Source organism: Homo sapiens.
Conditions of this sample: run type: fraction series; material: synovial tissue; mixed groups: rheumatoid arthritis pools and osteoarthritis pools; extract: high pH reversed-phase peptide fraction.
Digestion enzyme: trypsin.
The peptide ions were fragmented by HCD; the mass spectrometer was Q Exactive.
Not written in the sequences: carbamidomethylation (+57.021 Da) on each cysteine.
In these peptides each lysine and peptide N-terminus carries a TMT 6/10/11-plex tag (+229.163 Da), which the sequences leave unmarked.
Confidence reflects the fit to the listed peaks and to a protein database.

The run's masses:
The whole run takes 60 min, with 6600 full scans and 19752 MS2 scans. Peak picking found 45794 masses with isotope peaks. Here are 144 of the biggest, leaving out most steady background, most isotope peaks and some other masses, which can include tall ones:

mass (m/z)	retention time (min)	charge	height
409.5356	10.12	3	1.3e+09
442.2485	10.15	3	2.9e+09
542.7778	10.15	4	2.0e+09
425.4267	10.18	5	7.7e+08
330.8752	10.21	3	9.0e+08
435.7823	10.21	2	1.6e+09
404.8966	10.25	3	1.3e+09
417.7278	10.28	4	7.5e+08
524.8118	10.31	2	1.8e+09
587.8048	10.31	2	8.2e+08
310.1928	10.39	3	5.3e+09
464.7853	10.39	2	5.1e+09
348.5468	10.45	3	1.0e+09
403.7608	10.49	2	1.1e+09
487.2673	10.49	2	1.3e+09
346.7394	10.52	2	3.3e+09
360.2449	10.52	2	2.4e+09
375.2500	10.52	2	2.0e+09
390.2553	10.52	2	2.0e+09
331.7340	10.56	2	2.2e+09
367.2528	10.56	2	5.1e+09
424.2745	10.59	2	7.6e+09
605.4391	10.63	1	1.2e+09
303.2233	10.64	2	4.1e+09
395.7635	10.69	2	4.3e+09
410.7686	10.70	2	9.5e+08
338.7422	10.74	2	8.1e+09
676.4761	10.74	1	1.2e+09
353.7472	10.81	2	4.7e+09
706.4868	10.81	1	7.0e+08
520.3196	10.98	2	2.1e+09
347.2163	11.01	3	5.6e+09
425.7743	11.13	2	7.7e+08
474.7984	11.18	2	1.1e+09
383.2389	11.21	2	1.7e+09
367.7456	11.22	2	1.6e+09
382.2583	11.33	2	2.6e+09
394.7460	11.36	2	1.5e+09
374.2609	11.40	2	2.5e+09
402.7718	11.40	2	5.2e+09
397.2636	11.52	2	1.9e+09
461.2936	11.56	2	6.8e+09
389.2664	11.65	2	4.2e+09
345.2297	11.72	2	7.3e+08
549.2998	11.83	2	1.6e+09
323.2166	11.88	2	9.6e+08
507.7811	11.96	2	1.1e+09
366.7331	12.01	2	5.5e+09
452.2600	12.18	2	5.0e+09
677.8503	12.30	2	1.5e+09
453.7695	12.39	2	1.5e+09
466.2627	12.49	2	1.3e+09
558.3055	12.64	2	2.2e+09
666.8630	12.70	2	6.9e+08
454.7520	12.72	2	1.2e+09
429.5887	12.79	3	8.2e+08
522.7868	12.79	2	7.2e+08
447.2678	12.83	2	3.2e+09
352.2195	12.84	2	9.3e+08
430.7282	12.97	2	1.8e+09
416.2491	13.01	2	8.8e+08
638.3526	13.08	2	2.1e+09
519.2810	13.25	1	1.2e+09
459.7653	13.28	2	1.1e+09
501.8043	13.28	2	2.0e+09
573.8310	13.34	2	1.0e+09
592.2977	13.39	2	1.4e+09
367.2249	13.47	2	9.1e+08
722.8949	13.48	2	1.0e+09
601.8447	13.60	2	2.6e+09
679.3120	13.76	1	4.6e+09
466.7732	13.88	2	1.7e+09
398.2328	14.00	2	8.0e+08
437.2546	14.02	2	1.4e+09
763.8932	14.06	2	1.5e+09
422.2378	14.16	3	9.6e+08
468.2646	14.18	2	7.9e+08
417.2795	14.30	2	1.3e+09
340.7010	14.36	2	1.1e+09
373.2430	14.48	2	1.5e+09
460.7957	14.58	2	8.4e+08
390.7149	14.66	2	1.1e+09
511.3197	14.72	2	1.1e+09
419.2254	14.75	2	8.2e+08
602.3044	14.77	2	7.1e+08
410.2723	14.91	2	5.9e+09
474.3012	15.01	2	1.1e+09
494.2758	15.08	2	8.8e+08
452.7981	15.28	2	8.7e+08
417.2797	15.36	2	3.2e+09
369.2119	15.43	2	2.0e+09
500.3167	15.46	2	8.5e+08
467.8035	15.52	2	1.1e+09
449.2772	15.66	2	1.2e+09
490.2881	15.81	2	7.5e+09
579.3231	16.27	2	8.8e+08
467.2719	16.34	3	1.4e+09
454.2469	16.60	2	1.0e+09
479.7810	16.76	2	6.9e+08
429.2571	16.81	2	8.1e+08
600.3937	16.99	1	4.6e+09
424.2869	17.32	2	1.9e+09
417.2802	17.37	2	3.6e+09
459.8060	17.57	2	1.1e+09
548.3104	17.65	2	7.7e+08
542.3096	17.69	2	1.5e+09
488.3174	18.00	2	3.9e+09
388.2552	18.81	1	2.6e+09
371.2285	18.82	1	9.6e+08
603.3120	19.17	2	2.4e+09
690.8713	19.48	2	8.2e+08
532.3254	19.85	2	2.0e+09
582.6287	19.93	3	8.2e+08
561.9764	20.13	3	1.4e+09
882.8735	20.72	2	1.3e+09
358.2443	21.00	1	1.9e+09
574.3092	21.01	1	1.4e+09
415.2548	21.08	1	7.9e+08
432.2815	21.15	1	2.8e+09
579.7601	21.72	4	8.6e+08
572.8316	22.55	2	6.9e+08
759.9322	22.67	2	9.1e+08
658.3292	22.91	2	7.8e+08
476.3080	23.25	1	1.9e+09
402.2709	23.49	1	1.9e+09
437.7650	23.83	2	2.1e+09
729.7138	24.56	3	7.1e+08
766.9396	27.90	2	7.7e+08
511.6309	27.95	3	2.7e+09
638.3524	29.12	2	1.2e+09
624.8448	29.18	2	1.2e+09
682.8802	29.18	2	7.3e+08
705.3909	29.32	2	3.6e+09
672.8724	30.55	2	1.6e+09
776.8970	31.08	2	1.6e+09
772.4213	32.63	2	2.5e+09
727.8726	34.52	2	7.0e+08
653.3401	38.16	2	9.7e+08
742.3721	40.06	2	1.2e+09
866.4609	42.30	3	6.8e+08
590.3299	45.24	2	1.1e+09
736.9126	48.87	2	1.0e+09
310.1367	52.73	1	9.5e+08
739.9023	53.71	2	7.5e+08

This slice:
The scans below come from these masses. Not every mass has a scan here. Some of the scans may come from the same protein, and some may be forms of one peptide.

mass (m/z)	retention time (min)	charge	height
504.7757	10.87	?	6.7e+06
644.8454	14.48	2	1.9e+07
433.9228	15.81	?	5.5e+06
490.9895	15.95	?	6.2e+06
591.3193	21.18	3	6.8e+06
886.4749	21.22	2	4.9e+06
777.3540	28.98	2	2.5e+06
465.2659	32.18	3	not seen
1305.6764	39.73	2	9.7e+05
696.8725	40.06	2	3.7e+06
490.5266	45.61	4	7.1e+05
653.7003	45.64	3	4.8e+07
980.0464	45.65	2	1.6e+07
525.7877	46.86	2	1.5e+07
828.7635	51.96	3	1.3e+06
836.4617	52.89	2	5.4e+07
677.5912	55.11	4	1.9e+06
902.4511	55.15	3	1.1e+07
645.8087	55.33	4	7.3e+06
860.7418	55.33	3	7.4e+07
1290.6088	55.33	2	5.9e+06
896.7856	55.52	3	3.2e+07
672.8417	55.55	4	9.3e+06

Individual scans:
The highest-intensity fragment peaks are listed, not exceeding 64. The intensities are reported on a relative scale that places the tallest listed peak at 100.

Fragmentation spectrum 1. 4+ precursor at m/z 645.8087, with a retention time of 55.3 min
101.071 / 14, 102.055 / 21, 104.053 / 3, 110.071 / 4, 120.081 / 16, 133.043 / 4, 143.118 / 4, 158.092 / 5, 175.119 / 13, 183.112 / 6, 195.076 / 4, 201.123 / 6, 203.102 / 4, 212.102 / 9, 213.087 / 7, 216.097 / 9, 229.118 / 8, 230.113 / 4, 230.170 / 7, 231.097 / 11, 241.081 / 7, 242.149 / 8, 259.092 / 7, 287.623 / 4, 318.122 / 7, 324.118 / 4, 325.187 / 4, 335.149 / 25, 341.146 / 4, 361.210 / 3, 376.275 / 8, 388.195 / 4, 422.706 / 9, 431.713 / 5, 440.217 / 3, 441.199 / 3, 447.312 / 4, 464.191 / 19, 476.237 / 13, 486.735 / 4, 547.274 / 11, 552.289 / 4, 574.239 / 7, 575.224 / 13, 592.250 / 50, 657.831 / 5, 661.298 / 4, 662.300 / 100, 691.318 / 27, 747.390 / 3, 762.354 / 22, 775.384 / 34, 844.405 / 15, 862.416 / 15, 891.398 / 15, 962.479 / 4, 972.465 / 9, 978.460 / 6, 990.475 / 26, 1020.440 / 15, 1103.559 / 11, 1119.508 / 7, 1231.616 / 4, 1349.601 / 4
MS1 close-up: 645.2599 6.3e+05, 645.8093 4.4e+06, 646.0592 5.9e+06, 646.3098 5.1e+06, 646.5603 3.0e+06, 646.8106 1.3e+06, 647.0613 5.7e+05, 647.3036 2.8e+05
Candidate: MDADLSQLQTEVEEAVQECR 0.99
Fragment annotation: 101.071 (immonium Q); 102.055 (immonium E); 104.053 (immonium M); 133.043 (immonium C(cam)); 158.092 (y1-NH3); 175.119 (y1); 183.112 (internal-LS-H2O); 201.123 (internal-LS); 203.102 (internal-TE-CO); 212.102 (internal-QT-H2O); 213.087 (internal-TE-H2O); 216.097 (internal-SQ); 229.118 (internal-DL); 230.113 (internal-QT); 230.170 (whole tag); 231.097 (internal-TE); 241.081 (internal-EE-H2O); 242.149 (internal-QL); 259.092 (internal-EE); 287.623 (y4-H2O^2); 318.122 (y2-NH3); 335.149 (y2); 361.210 (b1); 464.191 (y3); 476.237 (b2); 547.274 (b3); 574.239 (y4-H2O); 575.224 (y4-NH3); 592.250 (y4); 662.300 (b4); 691.318 (y5); 747.390 (a5); 762.354 (y6); 775.384 (b5); 844.405 (b6-H2O); 862.416 (b6); 891.398 (y7); 962.479 (a7); 972.465 (b7-H2O); 990.475 (b7); 1020.440 (y8); 1103.559 (b8); 1119.508 (y9); 1231.616 (b9); 1349.601 (y11)

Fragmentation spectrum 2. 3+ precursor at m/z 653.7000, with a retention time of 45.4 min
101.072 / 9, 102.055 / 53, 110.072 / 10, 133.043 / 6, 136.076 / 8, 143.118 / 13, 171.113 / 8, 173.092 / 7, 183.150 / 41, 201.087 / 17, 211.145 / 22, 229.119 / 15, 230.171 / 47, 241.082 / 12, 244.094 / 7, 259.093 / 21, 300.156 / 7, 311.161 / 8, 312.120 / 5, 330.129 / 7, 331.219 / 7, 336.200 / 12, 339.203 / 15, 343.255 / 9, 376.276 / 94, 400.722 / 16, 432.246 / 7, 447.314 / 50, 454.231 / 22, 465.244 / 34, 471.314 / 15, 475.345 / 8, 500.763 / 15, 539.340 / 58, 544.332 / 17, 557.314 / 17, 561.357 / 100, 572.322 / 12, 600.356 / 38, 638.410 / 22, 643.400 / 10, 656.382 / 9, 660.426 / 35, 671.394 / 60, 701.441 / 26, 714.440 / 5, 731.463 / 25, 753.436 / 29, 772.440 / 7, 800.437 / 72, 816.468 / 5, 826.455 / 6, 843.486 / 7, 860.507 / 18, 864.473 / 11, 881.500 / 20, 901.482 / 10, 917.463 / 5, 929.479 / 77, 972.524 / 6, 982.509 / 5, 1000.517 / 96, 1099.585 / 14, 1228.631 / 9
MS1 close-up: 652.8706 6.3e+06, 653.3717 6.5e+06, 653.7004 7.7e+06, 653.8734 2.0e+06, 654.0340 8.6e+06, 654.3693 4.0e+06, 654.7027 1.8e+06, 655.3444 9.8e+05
Candidate: LQEAEEAVEAVNAK 0.99
Fragment annotation: 101.072 (immonium Q); 102.055 (immonium E); 143.118 (internal-AV-CO); 171.113 (internal-AV); 173.092 (internal-EA-CO); 201.087 (internal-EA); 229.119 (internal-VE); 230.171 (whole tag); 241.082 (internal-EE-H2O); 259.093 (internal-EE); 300.156 (internal-EAV); 312.120 (internal-EAE-H2O); 330.129 (internal-EAE); 343.255 (b1); 376.276 (y1); 447.314 (y2); 471.314 (b2); 544.332 (y3-NH3); 561.357 (y3); 600.356 (b3); 643.400 (y4-NH3); 660.426 (y4); 671.394 (b4); 714.440 (y5-NH3); 731.463 (y5); 772.440 (a5); 800.437 (b5); 843.486 (y6-NH3); 860.507 (y6); 901.482 (a6); 929.479 (b6); 972.524 (a7); 982.509 (b7-H2O); 1000.517 (b7); 1099.585 (b8); 1228.631 (b9)

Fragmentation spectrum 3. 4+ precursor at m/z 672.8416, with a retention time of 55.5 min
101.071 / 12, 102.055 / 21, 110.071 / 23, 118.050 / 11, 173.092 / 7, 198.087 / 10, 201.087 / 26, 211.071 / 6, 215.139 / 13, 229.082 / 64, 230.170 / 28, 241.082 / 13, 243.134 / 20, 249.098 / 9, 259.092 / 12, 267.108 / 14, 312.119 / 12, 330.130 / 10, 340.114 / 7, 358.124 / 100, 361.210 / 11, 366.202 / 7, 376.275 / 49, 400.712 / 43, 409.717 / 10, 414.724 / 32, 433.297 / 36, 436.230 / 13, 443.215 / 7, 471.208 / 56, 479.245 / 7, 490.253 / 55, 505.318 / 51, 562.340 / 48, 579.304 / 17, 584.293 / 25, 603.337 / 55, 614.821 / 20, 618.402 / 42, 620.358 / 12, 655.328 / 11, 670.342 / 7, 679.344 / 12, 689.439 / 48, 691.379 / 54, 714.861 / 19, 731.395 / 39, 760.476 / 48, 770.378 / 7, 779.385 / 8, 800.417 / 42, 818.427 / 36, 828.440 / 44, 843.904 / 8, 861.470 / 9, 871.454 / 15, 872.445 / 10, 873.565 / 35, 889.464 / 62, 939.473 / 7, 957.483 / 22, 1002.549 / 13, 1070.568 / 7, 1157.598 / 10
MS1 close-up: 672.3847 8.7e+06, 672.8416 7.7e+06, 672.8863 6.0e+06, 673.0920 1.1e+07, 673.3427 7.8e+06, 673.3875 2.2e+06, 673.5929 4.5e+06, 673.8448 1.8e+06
Candidate: MELQSALEEAEASLEHEEGK 0.99
Fragment annotation: 101.071 (immonium Q); 102.055 (immonium E); 110.071 (immonium H); 173.092 (internal-EA-CO); 201.087 (internal-EA); 215.139 (internal-EL-CO); 230.170 (whole tag); 241.082 (internal-EE-H2O); 243.134 (internal-EL); 249.098 (internal-EH-H2O); 259.092 (internal-EE); 267.108 (internal-EH); 312.119 (internal-EEA-H2O); 330.130 (internal-EEA); 361.210 (b1); 376.275 (y1); 414.724 (y5^2); 433.297 (y2); 443.215 (internal-ALEE); 479.245 (y6^2); 490.253 (b2); 562.340 (y3); 579.304 (y8^2); 603.337 (b3); 614.821 (y9^2); 670.342 (y10-H2O^2); 679.344 (y10^2); 691.379 (y4); 714.861 (y11^2); 731.395 (b4); 770.378 (y12-H2O^2); 779.385 (y12^2); 800.417 (b5-H2O); 818.427 (b5); 828.440 (y5); 843.904 (y13^2); 861.470 (a6); 871.454 (b6-H2O); 872.445 (b6-NH3); 889.464 (b6); 939.473 (y6-H2O); 957.483 (y6); 1002.549 (b7); 1070.568 (y7); 1157.598 (y8)

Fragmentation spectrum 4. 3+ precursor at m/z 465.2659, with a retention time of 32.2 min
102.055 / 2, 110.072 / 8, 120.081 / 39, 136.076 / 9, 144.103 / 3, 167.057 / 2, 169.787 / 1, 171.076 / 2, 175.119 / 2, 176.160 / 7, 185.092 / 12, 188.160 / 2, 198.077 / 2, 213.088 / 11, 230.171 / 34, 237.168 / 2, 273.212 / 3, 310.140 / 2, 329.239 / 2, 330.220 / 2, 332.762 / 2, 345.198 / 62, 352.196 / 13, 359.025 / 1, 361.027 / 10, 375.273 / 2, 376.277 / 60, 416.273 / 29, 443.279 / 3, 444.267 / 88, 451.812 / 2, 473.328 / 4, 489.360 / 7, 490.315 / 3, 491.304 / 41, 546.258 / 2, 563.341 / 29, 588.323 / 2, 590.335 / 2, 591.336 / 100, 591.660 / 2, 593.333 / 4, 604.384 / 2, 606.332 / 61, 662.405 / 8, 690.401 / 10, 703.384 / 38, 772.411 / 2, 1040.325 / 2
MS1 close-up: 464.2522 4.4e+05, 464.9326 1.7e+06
Candidate: DVFVPDDK selected as M+1 0.99
Fragment annotation: 120.081 (immonium F); 185.092 (internal-PD-CO); 213.088 (internal-PD); 230.171 (whole tag); 345.198 (b1); 352.196 (y4^2); 376.277 (y1); 416.273 (a2); 444.267 (b2); 491.304 (y2); 563.341 (a3); 588.323 (y3-H2O); 591.336 (b3); 606.332 (y3); 662.405 (a4); 690.401 (b4); 703.384 (y4)

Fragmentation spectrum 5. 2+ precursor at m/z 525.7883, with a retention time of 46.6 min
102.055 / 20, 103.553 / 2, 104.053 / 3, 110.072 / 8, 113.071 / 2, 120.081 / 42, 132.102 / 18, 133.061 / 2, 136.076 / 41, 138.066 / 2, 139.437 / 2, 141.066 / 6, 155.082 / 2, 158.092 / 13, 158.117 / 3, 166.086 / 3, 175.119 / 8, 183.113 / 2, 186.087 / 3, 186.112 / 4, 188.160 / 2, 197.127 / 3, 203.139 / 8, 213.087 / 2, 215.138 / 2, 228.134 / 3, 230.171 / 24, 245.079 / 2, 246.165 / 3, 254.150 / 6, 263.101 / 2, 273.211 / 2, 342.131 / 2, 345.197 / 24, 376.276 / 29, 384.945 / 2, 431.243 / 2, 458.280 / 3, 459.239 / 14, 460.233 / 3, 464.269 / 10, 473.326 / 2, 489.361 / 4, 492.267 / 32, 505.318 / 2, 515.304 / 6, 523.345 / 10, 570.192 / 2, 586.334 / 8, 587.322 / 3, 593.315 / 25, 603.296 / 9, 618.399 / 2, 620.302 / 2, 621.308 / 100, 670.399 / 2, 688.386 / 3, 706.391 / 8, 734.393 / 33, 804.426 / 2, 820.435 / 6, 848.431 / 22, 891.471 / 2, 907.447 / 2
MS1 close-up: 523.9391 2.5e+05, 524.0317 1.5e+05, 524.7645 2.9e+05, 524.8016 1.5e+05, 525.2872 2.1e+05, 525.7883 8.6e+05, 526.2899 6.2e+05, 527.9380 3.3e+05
Candidate: DFELNAL 0.98
Fragment annotation: 102.055 (immonium E); 120.081 (immonium F); 132.102 (y1); 158.092 (internal-NA-CO); 186.087 (internal-NA); 203.139 (y2); 228.134 (internal-LN); 230.171 (whole tag); 345.197 (b1); 464.269 (a2); 492.267 (b2); 593.315 (a3); 603.296 (b3-H2O); 621.308 (b3); 734.393 (b4); 820.435 (a5); 848.431 (b5)

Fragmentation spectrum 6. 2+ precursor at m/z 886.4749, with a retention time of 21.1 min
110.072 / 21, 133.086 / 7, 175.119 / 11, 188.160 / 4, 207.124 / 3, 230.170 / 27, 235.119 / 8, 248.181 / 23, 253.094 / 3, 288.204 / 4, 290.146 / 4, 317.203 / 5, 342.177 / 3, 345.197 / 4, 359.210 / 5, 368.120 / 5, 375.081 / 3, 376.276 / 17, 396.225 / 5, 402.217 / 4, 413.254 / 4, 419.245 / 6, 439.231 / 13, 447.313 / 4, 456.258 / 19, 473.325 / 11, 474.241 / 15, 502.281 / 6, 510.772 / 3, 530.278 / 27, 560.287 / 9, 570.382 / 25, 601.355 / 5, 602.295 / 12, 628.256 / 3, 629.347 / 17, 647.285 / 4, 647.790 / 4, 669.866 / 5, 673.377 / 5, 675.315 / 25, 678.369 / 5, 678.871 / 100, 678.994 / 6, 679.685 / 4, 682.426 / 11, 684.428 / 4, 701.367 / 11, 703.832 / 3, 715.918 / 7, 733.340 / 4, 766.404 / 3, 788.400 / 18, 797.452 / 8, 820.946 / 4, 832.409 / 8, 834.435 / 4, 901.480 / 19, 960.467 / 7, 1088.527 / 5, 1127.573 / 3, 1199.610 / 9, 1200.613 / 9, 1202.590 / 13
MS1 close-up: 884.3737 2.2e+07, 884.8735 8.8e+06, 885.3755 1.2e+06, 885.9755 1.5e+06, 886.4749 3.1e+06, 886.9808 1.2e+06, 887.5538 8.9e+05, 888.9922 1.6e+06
Candidate: EDQVMQQNPPK 0.99
Fragment annotation: 230.170 (whole tag); 359.210 (b1); 376.276 (y1); 473.325 (y2); 474.241 (b2); 570.382 (y3); 602.295 (b3); 673.377 (a4); 684.428 (y4); 701.367 (b4); 832.409 (b5); 960.467 (b6); 1088.527 (b7)

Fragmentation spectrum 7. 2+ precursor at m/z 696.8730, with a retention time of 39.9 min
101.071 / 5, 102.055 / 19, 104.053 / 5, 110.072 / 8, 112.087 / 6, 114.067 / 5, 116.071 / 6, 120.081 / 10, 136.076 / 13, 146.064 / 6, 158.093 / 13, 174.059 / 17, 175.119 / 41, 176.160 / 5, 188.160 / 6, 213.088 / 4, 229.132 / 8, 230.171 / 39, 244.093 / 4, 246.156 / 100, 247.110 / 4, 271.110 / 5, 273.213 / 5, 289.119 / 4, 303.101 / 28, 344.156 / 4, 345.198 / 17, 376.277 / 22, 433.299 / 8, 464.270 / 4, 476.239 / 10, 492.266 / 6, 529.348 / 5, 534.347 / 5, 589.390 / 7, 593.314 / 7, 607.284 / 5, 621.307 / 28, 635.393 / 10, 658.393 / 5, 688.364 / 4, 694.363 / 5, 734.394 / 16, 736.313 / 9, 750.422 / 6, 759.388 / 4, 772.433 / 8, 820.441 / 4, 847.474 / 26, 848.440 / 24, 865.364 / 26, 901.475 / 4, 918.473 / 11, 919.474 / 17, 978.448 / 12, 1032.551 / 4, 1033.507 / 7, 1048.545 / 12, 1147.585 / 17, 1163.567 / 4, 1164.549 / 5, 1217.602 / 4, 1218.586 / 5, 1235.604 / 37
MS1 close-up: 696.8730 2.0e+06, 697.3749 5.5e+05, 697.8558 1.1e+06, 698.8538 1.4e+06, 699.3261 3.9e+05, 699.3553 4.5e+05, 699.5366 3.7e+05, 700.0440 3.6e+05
Compared with scan 5, the neutral mass is about 342.17 Da heavier. Recurring here: that scan's b1, b2, b3, b4 and b5.
Candidate: DFELNALN(+0.98)AR 0.99
Fragment annotation: 102.055 (immonium E); 112.087 (immonium R-NH3); 120.081 (immonium F); 158.093 (y1-NH3); 175.119 (y1); 229.132 (y2-NH3); 230.171 (whole tag); 246.156 (y2); 344.156 (y3-NH3); 345.198 (b1); 464.270 (a2); 492.266 (b2); 593.314 (a3); 621.307 (b3); 688.364 (precursor-NH3^2); 734.394 (b4); 772.433 (y7); 820.441 (a5); 848.440 (b5); 901.475 (y8); 919.474 (b6); 1032.551 (b7); 1048.545 (y9); 1147.585 (b8)

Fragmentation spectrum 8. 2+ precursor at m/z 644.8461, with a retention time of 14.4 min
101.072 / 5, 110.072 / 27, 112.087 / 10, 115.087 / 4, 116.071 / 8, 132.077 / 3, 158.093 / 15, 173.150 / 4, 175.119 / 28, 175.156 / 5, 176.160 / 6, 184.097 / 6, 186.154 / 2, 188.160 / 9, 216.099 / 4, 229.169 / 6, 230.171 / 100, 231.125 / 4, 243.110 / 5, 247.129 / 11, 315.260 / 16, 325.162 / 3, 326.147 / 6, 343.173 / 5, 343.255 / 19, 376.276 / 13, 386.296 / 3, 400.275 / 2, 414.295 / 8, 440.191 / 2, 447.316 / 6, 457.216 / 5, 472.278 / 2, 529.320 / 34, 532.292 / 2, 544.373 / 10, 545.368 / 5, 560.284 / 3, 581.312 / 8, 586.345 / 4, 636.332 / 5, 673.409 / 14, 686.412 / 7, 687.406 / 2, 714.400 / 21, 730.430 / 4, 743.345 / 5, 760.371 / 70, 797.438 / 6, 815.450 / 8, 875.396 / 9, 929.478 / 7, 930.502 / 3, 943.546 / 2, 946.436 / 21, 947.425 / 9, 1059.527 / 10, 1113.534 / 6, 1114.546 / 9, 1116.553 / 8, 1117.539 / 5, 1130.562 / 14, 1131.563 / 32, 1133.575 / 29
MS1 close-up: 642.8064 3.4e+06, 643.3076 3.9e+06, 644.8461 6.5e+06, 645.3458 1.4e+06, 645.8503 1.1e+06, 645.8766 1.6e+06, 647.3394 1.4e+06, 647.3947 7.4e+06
Candidate: LADGGATNQGR 0.99
Fragment annotation: 101.072 (immonium Q); 112.087 (immonium R-NH3); 158.093 (y1-NH3); 175.119 (y1); 230.171 (whole tag); 315.260 (a1); 343.173 (y3-NH3); 343.255 (b1); 386.296 (a2); 414.295 (b2); 457.216 (y4-NH3); 529.320 (b3); 586.345 (b4); 636.332 (precursor-NH3^2); 714.400 (b6); 743.345 (y8-NH3); 760.371 (y8); 797.438 (b7-H2O); 815.450 (b7); 875.396 (y9); 946.436 (y10)

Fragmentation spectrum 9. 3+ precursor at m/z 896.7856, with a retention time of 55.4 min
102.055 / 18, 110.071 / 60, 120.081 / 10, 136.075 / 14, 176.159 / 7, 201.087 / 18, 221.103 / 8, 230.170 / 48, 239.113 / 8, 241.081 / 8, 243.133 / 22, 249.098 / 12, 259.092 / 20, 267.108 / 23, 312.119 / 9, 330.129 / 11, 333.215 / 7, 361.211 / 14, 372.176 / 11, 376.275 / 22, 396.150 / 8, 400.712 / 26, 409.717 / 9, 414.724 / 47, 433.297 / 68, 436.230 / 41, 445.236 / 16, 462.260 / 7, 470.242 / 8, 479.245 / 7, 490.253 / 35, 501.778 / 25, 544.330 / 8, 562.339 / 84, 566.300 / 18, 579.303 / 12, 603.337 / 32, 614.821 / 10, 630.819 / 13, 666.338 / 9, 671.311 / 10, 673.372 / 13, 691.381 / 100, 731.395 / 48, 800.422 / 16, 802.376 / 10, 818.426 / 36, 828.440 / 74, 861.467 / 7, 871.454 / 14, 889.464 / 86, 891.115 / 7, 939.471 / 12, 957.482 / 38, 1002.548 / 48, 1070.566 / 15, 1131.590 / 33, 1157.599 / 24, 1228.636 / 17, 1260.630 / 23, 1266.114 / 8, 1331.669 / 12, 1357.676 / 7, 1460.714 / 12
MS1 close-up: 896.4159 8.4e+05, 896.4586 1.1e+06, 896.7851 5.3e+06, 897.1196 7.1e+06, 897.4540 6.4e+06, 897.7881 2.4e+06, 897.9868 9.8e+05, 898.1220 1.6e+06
The same neutral mass as scan 3, at another charge and at about the same time. Recurring here: scan 3's y5, y5^2, y6, y6^2, y7, y8, y8^2 and y9^2.
Candidate: MELQSALEEAEASLEHEEGK 0.99
Fragment annotation: 102.055 (immonium E); 110.071 (immonium H); 201.087 (internal-EA); 230.170 (whole tag); 239.113 (internal-EH-CO); 241.081 (internal-EE-H2O); 243.133 (internal-EL); 249.098 (internal-EH-H2O); 259.092 (internal-EE); 267.108 (internal-EH); 312.119 (internal-EEA-H2O); 330.129 (internal-EEA); 333.215 (a1); 361.211 (b1); 372.176 (internal-LEE); 376.275 (y1); 396.150 (internal-EHE); 414.724 (y5^2); 433.297 (y2); 462.260 (a2); 470.242 (y6-H2O^2); 479.245 (y6^2); 490.253 (b2); 544.330 (y3-H2O); 562.339 (y3); 579.303 (y8^2); 603.337 (b3); 614.821 (y9^2); 673.372 (y4-H2O); 691.381 (y4); 731.395 (b4); 800.422 (b5-H2O); 818.426 (b5); 828.440 (y5); 861.467 (a6); 871.454 (b6-H2O); 889.464 (b6); 891.115 (precursor-NH3^3); 939.471 (y6-H2O); 957.482 (y6); 1002.548 (b7); 1070.566 (y7); 1131.590 (b8); 1157.599 (y8); 1228.636 (y9); 1260.630 (b9); 1331.669 (b10); 1357.676 (y10); 1460.714 (b11)

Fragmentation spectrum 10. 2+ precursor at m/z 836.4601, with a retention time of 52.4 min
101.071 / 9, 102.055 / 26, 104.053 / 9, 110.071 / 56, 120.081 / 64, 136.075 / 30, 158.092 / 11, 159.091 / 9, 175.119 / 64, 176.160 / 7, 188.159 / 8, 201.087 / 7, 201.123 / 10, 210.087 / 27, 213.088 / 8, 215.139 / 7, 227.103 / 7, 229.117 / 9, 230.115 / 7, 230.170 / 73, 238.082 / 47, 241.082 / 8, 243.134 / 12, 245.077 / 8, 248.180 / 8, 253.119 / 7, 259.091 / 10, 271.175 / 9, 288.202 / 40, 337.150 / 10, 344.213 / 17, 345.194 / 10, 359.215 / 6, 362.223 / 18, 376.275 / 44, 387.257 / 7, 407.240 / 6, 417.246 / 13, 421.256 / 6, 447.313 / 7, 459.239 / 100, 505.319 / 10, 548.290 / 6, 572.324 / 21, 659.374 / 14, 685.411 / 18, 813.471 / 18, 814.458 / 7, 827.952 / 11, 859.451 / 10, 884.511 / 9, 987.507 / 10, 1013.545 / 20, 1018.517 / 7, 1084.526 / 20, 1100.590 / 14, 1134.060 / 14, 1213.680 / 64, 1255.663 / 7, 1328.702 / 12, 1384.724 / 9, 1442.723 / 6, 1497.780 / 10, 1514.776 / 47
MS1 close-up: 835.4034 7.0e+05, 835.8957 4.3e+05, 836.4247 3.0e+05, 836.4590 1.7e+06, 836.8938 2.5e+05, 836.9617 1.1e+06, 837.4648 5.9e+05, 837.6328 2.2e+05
Candidate: NN(+0.98)LLQAELEELR 0.99
Fragment annotation: 101.071 (immonium Q); 102.055 (immonium E); 158.092 (y1-NH3); 175.119 (y1); 201.087 (internal-AE); 201.123 (internal-N(+0.98)L-CO); 215.139 (internal-EL-CO); 229.117 (internal-N(+0.98)L); 230.170 (whole tag); 241.082 (internal-EE-H2O); 243.134 (internal-EL); 259.091 (internal-EE); 271.175 (y2-NH3); 288.202 (y2); 344.213 (b1); 417.246 (y3); 459.239 (b2); 572.324 (b3); 659.374 (y5); 685.411 (b4); 813.471 (b5); 827.952 (precursor-NH3^2); 859.451 (y7); 884.511 (b6); 987.507 (y8); 1013.545 (b7); 1100.590 (y9); 1213.680 (y10); 1255.663 (b9); 1328.702 (y11); 1384.724 (b10); 1497.780 (b11)

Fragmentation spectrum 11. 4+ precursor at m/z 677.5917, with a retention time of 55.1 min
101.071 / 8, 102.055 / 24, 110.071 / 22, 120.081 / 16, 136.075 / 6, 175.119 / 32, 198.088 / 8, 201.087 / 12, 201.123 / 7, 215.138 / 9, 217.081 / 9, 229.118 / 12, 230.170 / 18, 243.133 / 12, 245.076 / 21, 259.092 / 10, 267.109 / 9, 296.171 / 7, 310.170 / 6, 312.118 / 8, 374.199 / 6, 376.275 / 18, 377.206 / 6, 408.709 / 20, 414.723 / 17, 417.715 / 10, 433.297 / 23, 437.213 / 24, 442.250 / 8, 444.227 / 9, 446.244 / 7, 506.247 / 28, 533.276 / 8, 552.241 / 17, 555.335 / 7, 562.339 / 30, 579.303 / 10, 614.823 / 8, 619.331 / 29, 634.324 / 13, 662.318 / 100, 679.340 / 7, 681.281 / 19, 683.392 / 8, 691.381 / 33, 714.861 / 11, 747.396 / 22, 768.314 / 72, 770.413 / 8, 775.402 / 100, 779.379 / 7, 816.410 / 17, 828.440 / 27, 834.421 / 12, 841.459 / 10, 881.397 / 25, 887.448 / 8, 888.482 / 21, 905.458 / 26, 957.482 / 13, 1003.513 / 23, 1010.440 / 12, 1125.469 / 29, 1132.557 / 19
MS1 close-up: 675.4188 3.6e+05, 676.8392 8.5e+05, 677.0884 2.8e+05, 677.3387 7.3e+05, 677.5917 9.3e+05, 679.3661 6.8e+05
Candidate: M(+15.99)ELQSALEEAEASLEHEEGK selected as M+3 0.99
Fragment annotation: 101.071 (immonium Q); 102.055 (immonium E); 110.071 (immonium H); 230.170 (whole tag); 376.275 (y1); 377.206 (b1); 414.723 (y5^2); 433.297 (y2); 442.250 (b2-CH4SO); 506.247 (b2); 555.335 (b3-CH4SO); 562.339 (y3); 579.303 (y8^2); 614.823 (y9^2); 619.331 (b3); 679.340 (y10^2); 683.392 (b4-CH4SO); 691.381 (y4); 714.861 (y11^2); 747.396 (b4); 779.379 (y12^2); 816.410 (b5-H2O); 828.440 (y5); 834.421 (b5); 841.459 (b6-CH4SO); 887.448 (b6-H2O); 905.458 (b6); 957.482 (y6)

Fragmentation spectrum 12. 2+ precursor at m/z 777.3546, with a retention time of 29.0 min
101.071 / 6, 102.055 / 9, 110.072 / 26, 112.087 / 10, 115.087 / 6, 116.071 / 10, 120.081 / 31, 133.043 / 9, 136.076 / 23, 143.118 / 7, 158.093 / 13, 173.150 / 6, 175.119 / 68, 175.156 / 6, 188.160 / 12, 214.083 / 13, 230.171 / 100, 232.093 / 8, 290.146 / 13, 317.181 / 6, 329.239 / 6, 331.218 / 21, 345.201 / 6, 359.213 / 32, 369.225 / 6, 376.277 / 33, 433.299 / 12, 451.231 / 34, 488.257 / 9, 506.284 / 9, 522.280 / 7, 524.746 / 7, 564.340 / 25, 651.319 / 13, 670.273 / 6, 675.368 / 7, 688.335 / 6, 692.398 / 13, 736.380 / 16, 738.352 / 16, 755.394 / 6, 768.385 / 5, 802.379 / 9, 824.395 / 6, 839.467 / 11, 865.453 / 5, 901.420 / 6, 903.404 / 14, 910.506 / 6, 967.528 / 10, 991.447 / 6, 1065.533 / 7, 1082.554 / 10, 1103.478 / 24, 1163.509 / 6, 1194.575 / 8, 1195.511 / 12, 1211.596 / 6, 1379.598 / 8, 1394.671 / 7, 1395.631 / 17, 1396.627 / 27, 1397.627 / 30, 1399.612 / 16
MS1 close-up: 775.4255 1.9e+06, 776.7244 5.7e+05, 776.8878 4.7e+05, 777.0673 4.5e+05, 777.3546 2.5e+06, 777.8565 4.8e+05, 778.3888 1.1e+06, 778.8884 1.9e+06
Candidate: EYESYSDFER 0.99
Fragment annotation: 102.055 (immonium E); 112.087 (immonium R-NH3); 120.081 (immonium F); 136.076 (immonium Y); 158.093 (y1-NH3); 175.119 (y1); 230.171 (whole tag); 331.218 (a1); 359.213 (b1); 451.231 (y3); 522.280 (b2); 651.319 (b3); 738.352 (b4); 901.420 (b5); 1103.478 (b7); 1195.511 (y9); 1379.598 (b9)
Probably mixed in: EEAENTLQSFR [z=2] - 488.257 (b2); 688.335 (b4); 802.379 (b5); 865.453 (y7); 1065.533 (y9); 1194.575 (y10)

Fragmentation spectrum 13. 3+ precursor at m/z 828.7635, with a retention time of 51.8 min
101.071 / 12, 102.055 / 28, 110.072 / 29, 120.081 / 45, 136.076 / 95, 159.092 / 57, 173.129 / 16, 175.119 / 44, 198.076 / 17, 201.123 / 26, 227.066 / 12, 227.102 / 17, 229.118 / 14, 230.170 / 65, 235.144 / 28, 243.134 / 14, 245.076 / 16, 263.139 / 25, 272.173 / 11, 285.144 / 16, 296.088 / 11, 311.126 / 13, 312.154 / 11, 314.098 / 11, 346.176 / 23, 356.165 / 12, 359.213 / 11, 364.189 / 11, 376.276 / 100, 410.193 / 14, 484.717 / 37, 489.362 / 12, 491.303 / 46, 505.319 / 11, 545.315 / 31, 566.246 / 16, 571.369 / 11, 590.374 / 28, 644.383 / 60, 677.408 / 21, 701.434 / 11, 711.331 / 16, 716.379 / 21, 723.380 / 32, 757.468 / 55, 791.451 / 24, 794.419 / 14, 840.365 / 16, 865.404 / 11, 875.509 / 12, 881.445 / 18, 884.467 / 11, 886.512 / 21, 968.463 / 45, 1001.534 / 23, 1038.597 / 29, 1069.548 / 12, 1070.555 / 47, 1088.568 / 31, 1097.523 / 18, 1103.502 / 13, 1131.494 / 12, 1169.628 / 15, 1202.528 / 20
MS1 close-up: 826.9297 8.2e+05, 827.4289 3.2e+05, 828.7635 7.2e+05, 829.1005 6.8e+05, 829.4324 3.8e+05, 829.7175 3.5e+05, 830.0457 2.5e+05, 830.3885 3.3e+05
Candidate: ISDVIEDSVVEDYNSVDK 0.99
Fragment annotation: 102.055 (immonium E); 136.076 (immonium Y); 230.170 (whole tag); 376.276 (y1); 491.303 (y2); 545.315 (b3); 590.374 (y3); 644.383 (b4); 677.408 (y4); 757.468 (b5); 791.451 (y5); 886.512 (b6); 1001.534 (b7); 1069.548 (y7); 1070.555 (b8-H2O); 1088.568 (b8); 1169.628 (b9-H2O)

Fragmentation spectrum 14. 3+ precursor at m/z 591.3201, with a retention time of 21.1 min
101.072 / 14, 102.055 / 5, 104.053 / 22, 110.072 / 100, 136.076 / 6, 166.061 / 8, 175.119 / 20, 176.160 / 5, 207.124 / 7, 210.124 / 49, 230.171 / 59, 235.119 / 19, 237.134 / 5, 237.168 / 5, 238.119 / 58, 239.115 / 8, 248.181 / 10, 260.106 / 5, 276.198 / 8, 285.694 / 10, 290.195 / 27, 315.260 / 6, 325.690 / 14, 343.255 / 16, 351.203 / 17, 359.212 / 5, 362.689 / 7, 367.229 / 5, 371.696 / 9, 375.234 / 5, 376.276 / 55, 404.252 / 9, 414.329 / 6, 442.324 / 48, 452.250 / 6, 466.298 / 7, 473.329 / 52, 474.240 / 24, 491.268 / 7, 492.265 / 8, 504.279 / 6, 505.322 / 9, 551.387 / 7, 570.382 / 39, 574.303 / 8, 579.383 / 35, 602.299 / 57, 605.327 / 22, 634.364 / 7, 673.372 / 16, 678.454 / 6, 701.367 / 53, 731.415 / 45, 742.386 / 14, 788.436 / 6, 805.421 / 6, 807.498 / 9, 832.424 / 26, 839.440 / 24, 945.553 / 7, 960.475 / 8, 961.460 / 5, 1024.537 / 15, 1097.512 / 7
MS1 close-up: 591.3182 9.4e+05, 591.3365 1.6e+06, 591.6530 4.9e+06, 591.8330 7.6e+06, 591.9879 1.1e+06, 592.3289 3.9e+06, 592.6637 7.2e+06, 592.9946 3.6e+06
Same neutral mass as scan 6, in a different charge state and at about the same time. Recurring here: that scan's b1, b2, b3, b4, b6, y1, y2 and y3.
Candidate: EDQVMQQNPPK 0.99
Fragment annotation: 101.072 (immonium Q); 102.055 (immonium E); 104.053 (immonium M); 230.171 (whole tag); 237.168 (y2^2); 285.694 (y3^2); 359.212 (b1); 376.276 (y1); 473.329 (y2); 474.240 (b2); 570.382 (y3); 574.303 (a3); 602.299 (b3); 673.372 (a4); 701.367 (b4); 960.475 (b6)

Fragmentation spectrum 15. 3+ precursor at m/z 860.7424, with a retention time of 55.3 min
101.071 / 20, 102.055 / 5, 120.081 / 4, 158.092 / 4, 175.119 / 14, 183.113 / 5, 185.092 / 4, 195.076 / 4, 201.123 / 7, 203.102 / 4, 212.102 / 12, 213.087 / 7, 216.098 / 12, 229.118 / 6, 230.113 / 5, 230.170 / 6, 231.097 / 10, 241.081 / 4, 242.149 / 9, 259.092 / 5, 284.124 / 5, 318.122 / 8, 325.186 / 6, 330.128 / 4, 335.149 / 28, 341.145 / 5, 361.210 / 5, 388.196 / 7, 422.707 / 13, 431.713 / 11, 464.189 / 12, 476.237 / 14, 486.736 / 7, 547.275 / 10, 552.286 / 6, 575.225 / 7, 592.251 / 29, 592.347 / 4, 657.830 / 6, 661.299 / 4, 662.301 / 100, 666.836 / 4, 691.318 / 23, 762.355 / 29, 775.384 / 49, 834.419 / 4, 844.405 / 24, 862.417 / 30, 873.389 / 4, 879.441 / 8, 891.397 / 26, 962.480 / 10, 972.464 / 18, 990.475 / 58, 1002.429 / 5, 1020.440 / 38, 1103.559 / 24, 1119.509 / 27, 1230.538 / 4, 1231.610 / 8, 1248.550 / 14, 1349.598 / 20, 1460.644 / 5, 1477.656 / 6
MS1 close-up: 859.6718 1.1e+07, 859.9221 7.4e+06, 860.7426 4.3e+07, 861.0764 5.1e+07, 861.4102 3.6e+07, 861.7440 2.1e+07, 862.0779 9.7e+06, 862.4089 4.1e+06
Same neutral mass as scan 1, in a different charge state and at about the same time. The peaks in common include scan 1's y3, y4, y5, y6, y7, y8, y9 and y11.
Candidate: MDADLSQLQTEVEEAVQECR 0.99
Fragment annotation: 101.071 (immonium Q); 102.055 (immonium E); 158.092 (y1-NH3); 175.119 (y1); 183.113 (internal-LS-H2O); 201.123 (internal-LS); 203.102 (internal-TE-CO); 212.102 (internal-QT-H2O); 213.087 (internal-TE-H2O); 216.098 (internal-SQ); 229.118 (internal-DL); 230.113 (internal-QT); 230.170 (whole tag); 231.097 (internal-TE); 241.081 (internal-EE-H2O); 242.149 (internal-QL); 259.092 (internal-EE); 318.122 (y2-NH3); 330.128 (internal-EEA); 335.149 (y2); 361.210 (b1); 464.189 (y3); 476.237 (b2); 547.275 (b3); 575.225 (y4-NH3); 592.251 (y4); 662.301 (b4); 691.318 (y5); 762.355 (y6); 775.384 (b5); 834.419 (a6); 844.405 (b6-H2O); 862.417 (b6); 873.389 (y7-H2O); 891.397 (y7); 962.480 (a7); 972.464 (b7-H2O); 990.475 (b7); 1002.429 (y8-H2O); 1020.440 (y8); 1103.559 (b8); 1119.509 (y9); 1230.538 (y10-H2O); 1231.610 (b9); 1248.550 (y10); 1349.598 (y11); 1477.656 (y12)

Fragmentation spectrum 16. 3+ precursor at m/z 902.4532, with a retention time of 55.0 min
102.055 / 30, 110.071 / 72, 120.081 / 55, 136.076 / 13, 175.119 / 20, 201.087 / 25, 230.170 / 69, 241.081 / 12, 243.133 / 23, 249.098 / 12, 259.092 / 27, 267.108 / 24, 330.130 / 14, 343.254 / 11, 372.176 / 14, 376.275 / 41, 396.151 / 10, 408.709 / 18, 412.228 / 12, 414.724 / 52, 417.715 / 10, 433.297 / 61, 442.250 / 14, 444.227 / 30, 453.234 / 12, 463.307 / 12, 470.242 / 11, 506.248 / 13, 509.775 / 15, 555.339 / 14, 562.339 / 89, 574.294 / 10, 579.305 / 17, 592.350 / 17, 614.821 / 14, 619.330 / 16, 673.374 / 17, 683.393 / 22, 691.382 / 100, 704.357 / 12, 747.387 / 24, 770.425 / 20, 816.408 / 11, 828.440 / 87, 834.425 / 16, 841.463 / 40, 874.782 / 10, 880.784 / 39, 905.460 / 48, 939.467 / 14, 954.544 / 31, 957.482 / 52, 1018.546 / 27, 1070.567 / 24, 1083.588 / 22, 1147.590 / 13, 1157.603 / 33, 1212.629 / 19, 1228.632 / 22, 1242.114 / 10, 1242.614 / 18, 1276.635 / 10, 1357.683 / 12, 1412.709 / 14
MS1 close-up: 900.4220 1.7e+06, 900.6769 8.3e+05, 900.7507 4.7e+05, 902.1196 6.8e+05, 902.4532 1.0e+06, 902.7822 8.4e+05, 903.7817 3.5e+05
Candidate: M(+15.99)ELQSALEEAEASLEHEEGK selected as M+1 0.99
Fragment annotation: 102.055 (immonium E); 110.071 (immonium H); 201.087 (internal-EA); 230.170 (whole tag); 241.081 (internal-EE-H2O); 243.133 (internal-EL); 249.098 (internal-EH-H2O); 259.092 (internal-EE); 267.108 (internal-EH); 330.130 (internal-EEA); 372.176 (internal-LEE); 376.275 (y1); 396.151 (internal-EHE); 414.724 (y5^2); 433.297 (y2); 442.250 (b2-CH4SO); 470.242 (y6-H2O^2); 506.248 (b2); 562.339 (y3); 579.305 (y8^2); 614.821 (y9^2); 619.330 (b3); 673.374 (y4-H2O); 683.393 (b4-CH4SO); 691.382 (y4); 747.387 (b4); 770.425 (b5-CH4SO); 816.408 (b5-H2O); 828.440 (y5); 834.425 (b5); 841.463 (b6-CH4SO); 880.784 (precursor-CH4SO^3); 905.460 (b6); 939.467 (y6-H2O); 954.544 (b7-CH4SO); 957.482 (y6); 1018.546 (b7); 1070.567 (y7); 1083.588 (b8-CH4SO); 1147.590 (b8); 1157.603 (y8); 1212.629 (b9-CH4SO); 1228.632 (y9); 1276.635 (b9); 1357.683 (y10); 1412.709 (b11-CH4SO)

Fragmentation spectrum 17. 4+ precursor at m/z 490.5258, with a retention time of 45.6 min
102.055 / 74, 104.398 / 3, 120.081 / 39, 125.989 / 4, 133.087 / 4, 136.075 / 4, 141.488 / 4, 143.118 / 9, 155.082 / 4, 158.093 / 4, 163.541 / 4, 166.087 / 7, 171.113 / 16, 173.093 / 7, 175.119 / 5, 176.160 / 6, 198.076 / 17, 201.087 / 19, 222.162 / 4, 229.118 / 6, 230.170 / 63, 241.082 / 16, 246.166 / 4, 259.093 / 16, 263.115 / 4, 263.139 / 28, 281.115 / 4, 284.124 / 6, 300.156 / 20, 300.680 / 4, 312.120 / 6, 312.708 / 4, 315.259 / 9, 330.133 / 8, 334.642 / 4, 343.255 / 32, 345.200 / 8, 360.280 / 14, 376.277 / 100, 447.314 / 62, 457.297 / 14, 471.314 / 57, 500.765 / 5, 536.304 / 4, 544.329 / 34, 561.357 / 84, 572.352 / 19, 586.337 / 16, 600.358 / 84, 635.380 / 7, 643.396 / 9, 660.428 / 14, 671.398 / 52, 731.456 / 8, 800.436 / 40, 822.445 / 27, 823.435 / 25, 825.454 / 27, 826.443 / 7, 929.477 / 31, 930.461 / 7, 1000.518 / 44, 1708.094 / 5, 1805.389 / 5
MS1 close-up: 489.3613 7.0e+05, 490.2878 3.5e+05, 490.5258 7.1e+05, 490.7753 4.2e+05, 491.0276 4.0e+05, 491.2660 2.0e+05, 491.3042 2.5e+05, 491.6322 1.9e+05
Same neutral mass as scan 2, in a different charge state and at about the same time. Shared peaks include scan 2's b5, b6, b7, y1, y2, y3, y4 and y5.
Candidate: LQEAEEAVEAVNAK 0.99
Fragment annotation: 102.055 (immonium E); 143.118 (internal-AV-CO); 171.113 (internal-AV); 173.093 (internal-EA-CO); 201.087 (internal-EA); 229.118 (internal-VE); 230.170 (whole tag); 241.082 (internal-EE-H2O); 259.093 (internal-EE); 300.156 (internal-EAV); 312.120 (internal-EAE-H2O); 315.259 (a1); 330.133 (internal-EAE); 343.255 (b1); 376.277 (y1); 447.314 (y2); 471.314 (b2); 544.329 (y3-NH3); 561.357 (y3); 600.358 (b3); 643.396 (y4-NH3); 660.428 (y4); 671.398 (b4); 731.456 (y5); 800.436 (b5); 929.477 (b6); 1000.518 (b7)

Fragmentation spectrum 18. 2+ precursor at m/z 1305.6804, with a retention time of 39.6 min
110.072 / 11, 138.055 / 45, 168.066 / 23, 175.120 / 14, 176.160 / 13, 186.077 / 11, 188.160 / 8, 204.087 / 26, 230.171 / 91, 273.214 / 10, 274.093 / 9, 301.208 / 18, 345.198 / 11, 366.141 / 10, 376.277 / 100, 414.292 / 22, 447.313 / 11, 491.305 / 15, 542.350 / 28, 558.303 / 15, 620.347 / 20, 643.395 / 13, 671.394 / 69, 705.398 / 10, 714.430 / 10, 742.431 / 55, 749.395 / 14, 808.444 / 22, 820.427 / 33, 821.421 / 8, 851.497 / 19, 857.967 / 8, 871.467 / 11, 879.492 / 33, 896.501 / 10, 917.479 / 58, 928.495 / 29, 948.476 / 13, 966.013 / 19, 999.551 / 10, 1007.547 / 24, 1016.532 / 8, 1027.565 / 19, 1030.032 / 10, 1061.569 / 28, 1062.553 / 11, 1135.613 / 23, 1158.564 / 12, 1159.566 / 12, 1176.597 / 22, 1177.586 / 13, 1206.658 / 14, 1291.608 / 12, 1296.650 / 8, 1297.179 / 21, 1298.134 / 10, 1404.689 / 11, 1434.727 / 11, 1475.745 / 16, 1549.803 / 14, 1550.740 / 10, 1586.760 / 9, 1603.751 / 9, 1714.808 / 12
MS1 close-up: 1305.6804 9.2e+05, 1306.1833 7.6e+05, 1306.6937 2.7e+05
Candidate: ALQEAHQQALDDLQAEEDK 0.99
Fragment annotation: 110.072 (immonium H); 230.171 (whole tag); 273.214 (a1); 301.208 (b1); 376.277 (y1); 414.292 (b2); 491.305 (y2); 542.350 (b3); 620.347 (y3); 643.395 (a4); 671.394 (b4); 742.431 (b5); 749.395 (y4); 820.427 (y5); 851.497 (a6); 879.492 (b6); 948.476 (y6); 1007.547 (b7); 1061.569 (y7); 1135.613 (b8); 1159.566 (y8-NH3); 1176.597 (y8); 1206.658 (b9); 1475.745 (y11)

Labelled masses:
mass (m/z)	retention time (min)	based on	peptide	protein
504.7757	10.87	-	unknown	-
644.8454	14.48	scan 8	LADGGATNQGR	LGALS3BP
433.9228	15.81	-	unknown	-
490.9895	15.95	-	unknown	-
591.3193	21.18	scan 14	EDQVMQQNPPK	MYH7
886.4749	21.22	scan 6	EDQVMQQNPPK	MYH7
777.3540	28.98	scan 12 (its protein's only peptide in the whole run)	EYESYSDFER	C8B (rests on one peptide)
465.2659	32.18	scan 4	DVFVPDDK selected as M+1	MYH7
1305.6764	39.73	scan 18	ALQEAHQQALDDLQAEEDK	MYH7 (or a close relative)
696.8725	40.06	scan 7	DFELNALN(+0.98)AR	MYH7
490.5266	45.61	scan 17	LQEAEEAVEAVNAK	MYH7
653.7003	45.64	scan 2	LQEAEEAVEAVNAK	MYH7
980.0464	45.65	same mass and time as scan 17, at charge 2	LQEAEEAVEAVNAK	MYH7
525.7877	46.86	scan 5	DFELNAL	MYH7
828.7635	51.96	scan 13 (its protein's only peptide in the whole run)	ISDVIEDSVVEDYNSVDK	POGZ (rests on one peptide)
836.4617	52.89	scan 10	NN(+0.98)LLQAELEELR	MYH7 (or a close relative)
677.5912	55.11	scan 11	M(+15.99)ELQSALEEAEASLEHEEGK selected as M+3	MYH7
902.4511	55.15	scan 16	M(+15.99)ELQSALEEAEASLEHEEGK selected as M+1	MYH7
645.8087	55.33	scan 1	MDADLSQLQTEVEEAVQECR	MYH7
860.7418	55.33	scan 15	MDADLSQLQTEVEEAVQECR	MYH7
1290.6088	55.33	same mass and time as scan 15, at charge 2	MDADLSQLQTEVEEAVQECR	MYH7
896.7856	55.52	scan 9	MELQSALEEAEASLEHEEGK	MYH7
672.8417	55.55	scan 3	MELQSALEEAEASLEHEEGK	MYH7

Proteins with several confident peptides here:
- Scans 1, 2, 3, 4, 5, 6, 7, 9, 10, 11, 14, 15, 16, 17 and 18: 9 peptides of Myosin-7 (MYH7, P12883). These scans cover residues 36-43, 73-83, 998-1016, 1084-1093, 1397-1410, 1538-1557, 1678-1689 and 1730-1749 of its 1935 residues. 2 of the peptides could also come from a close relative.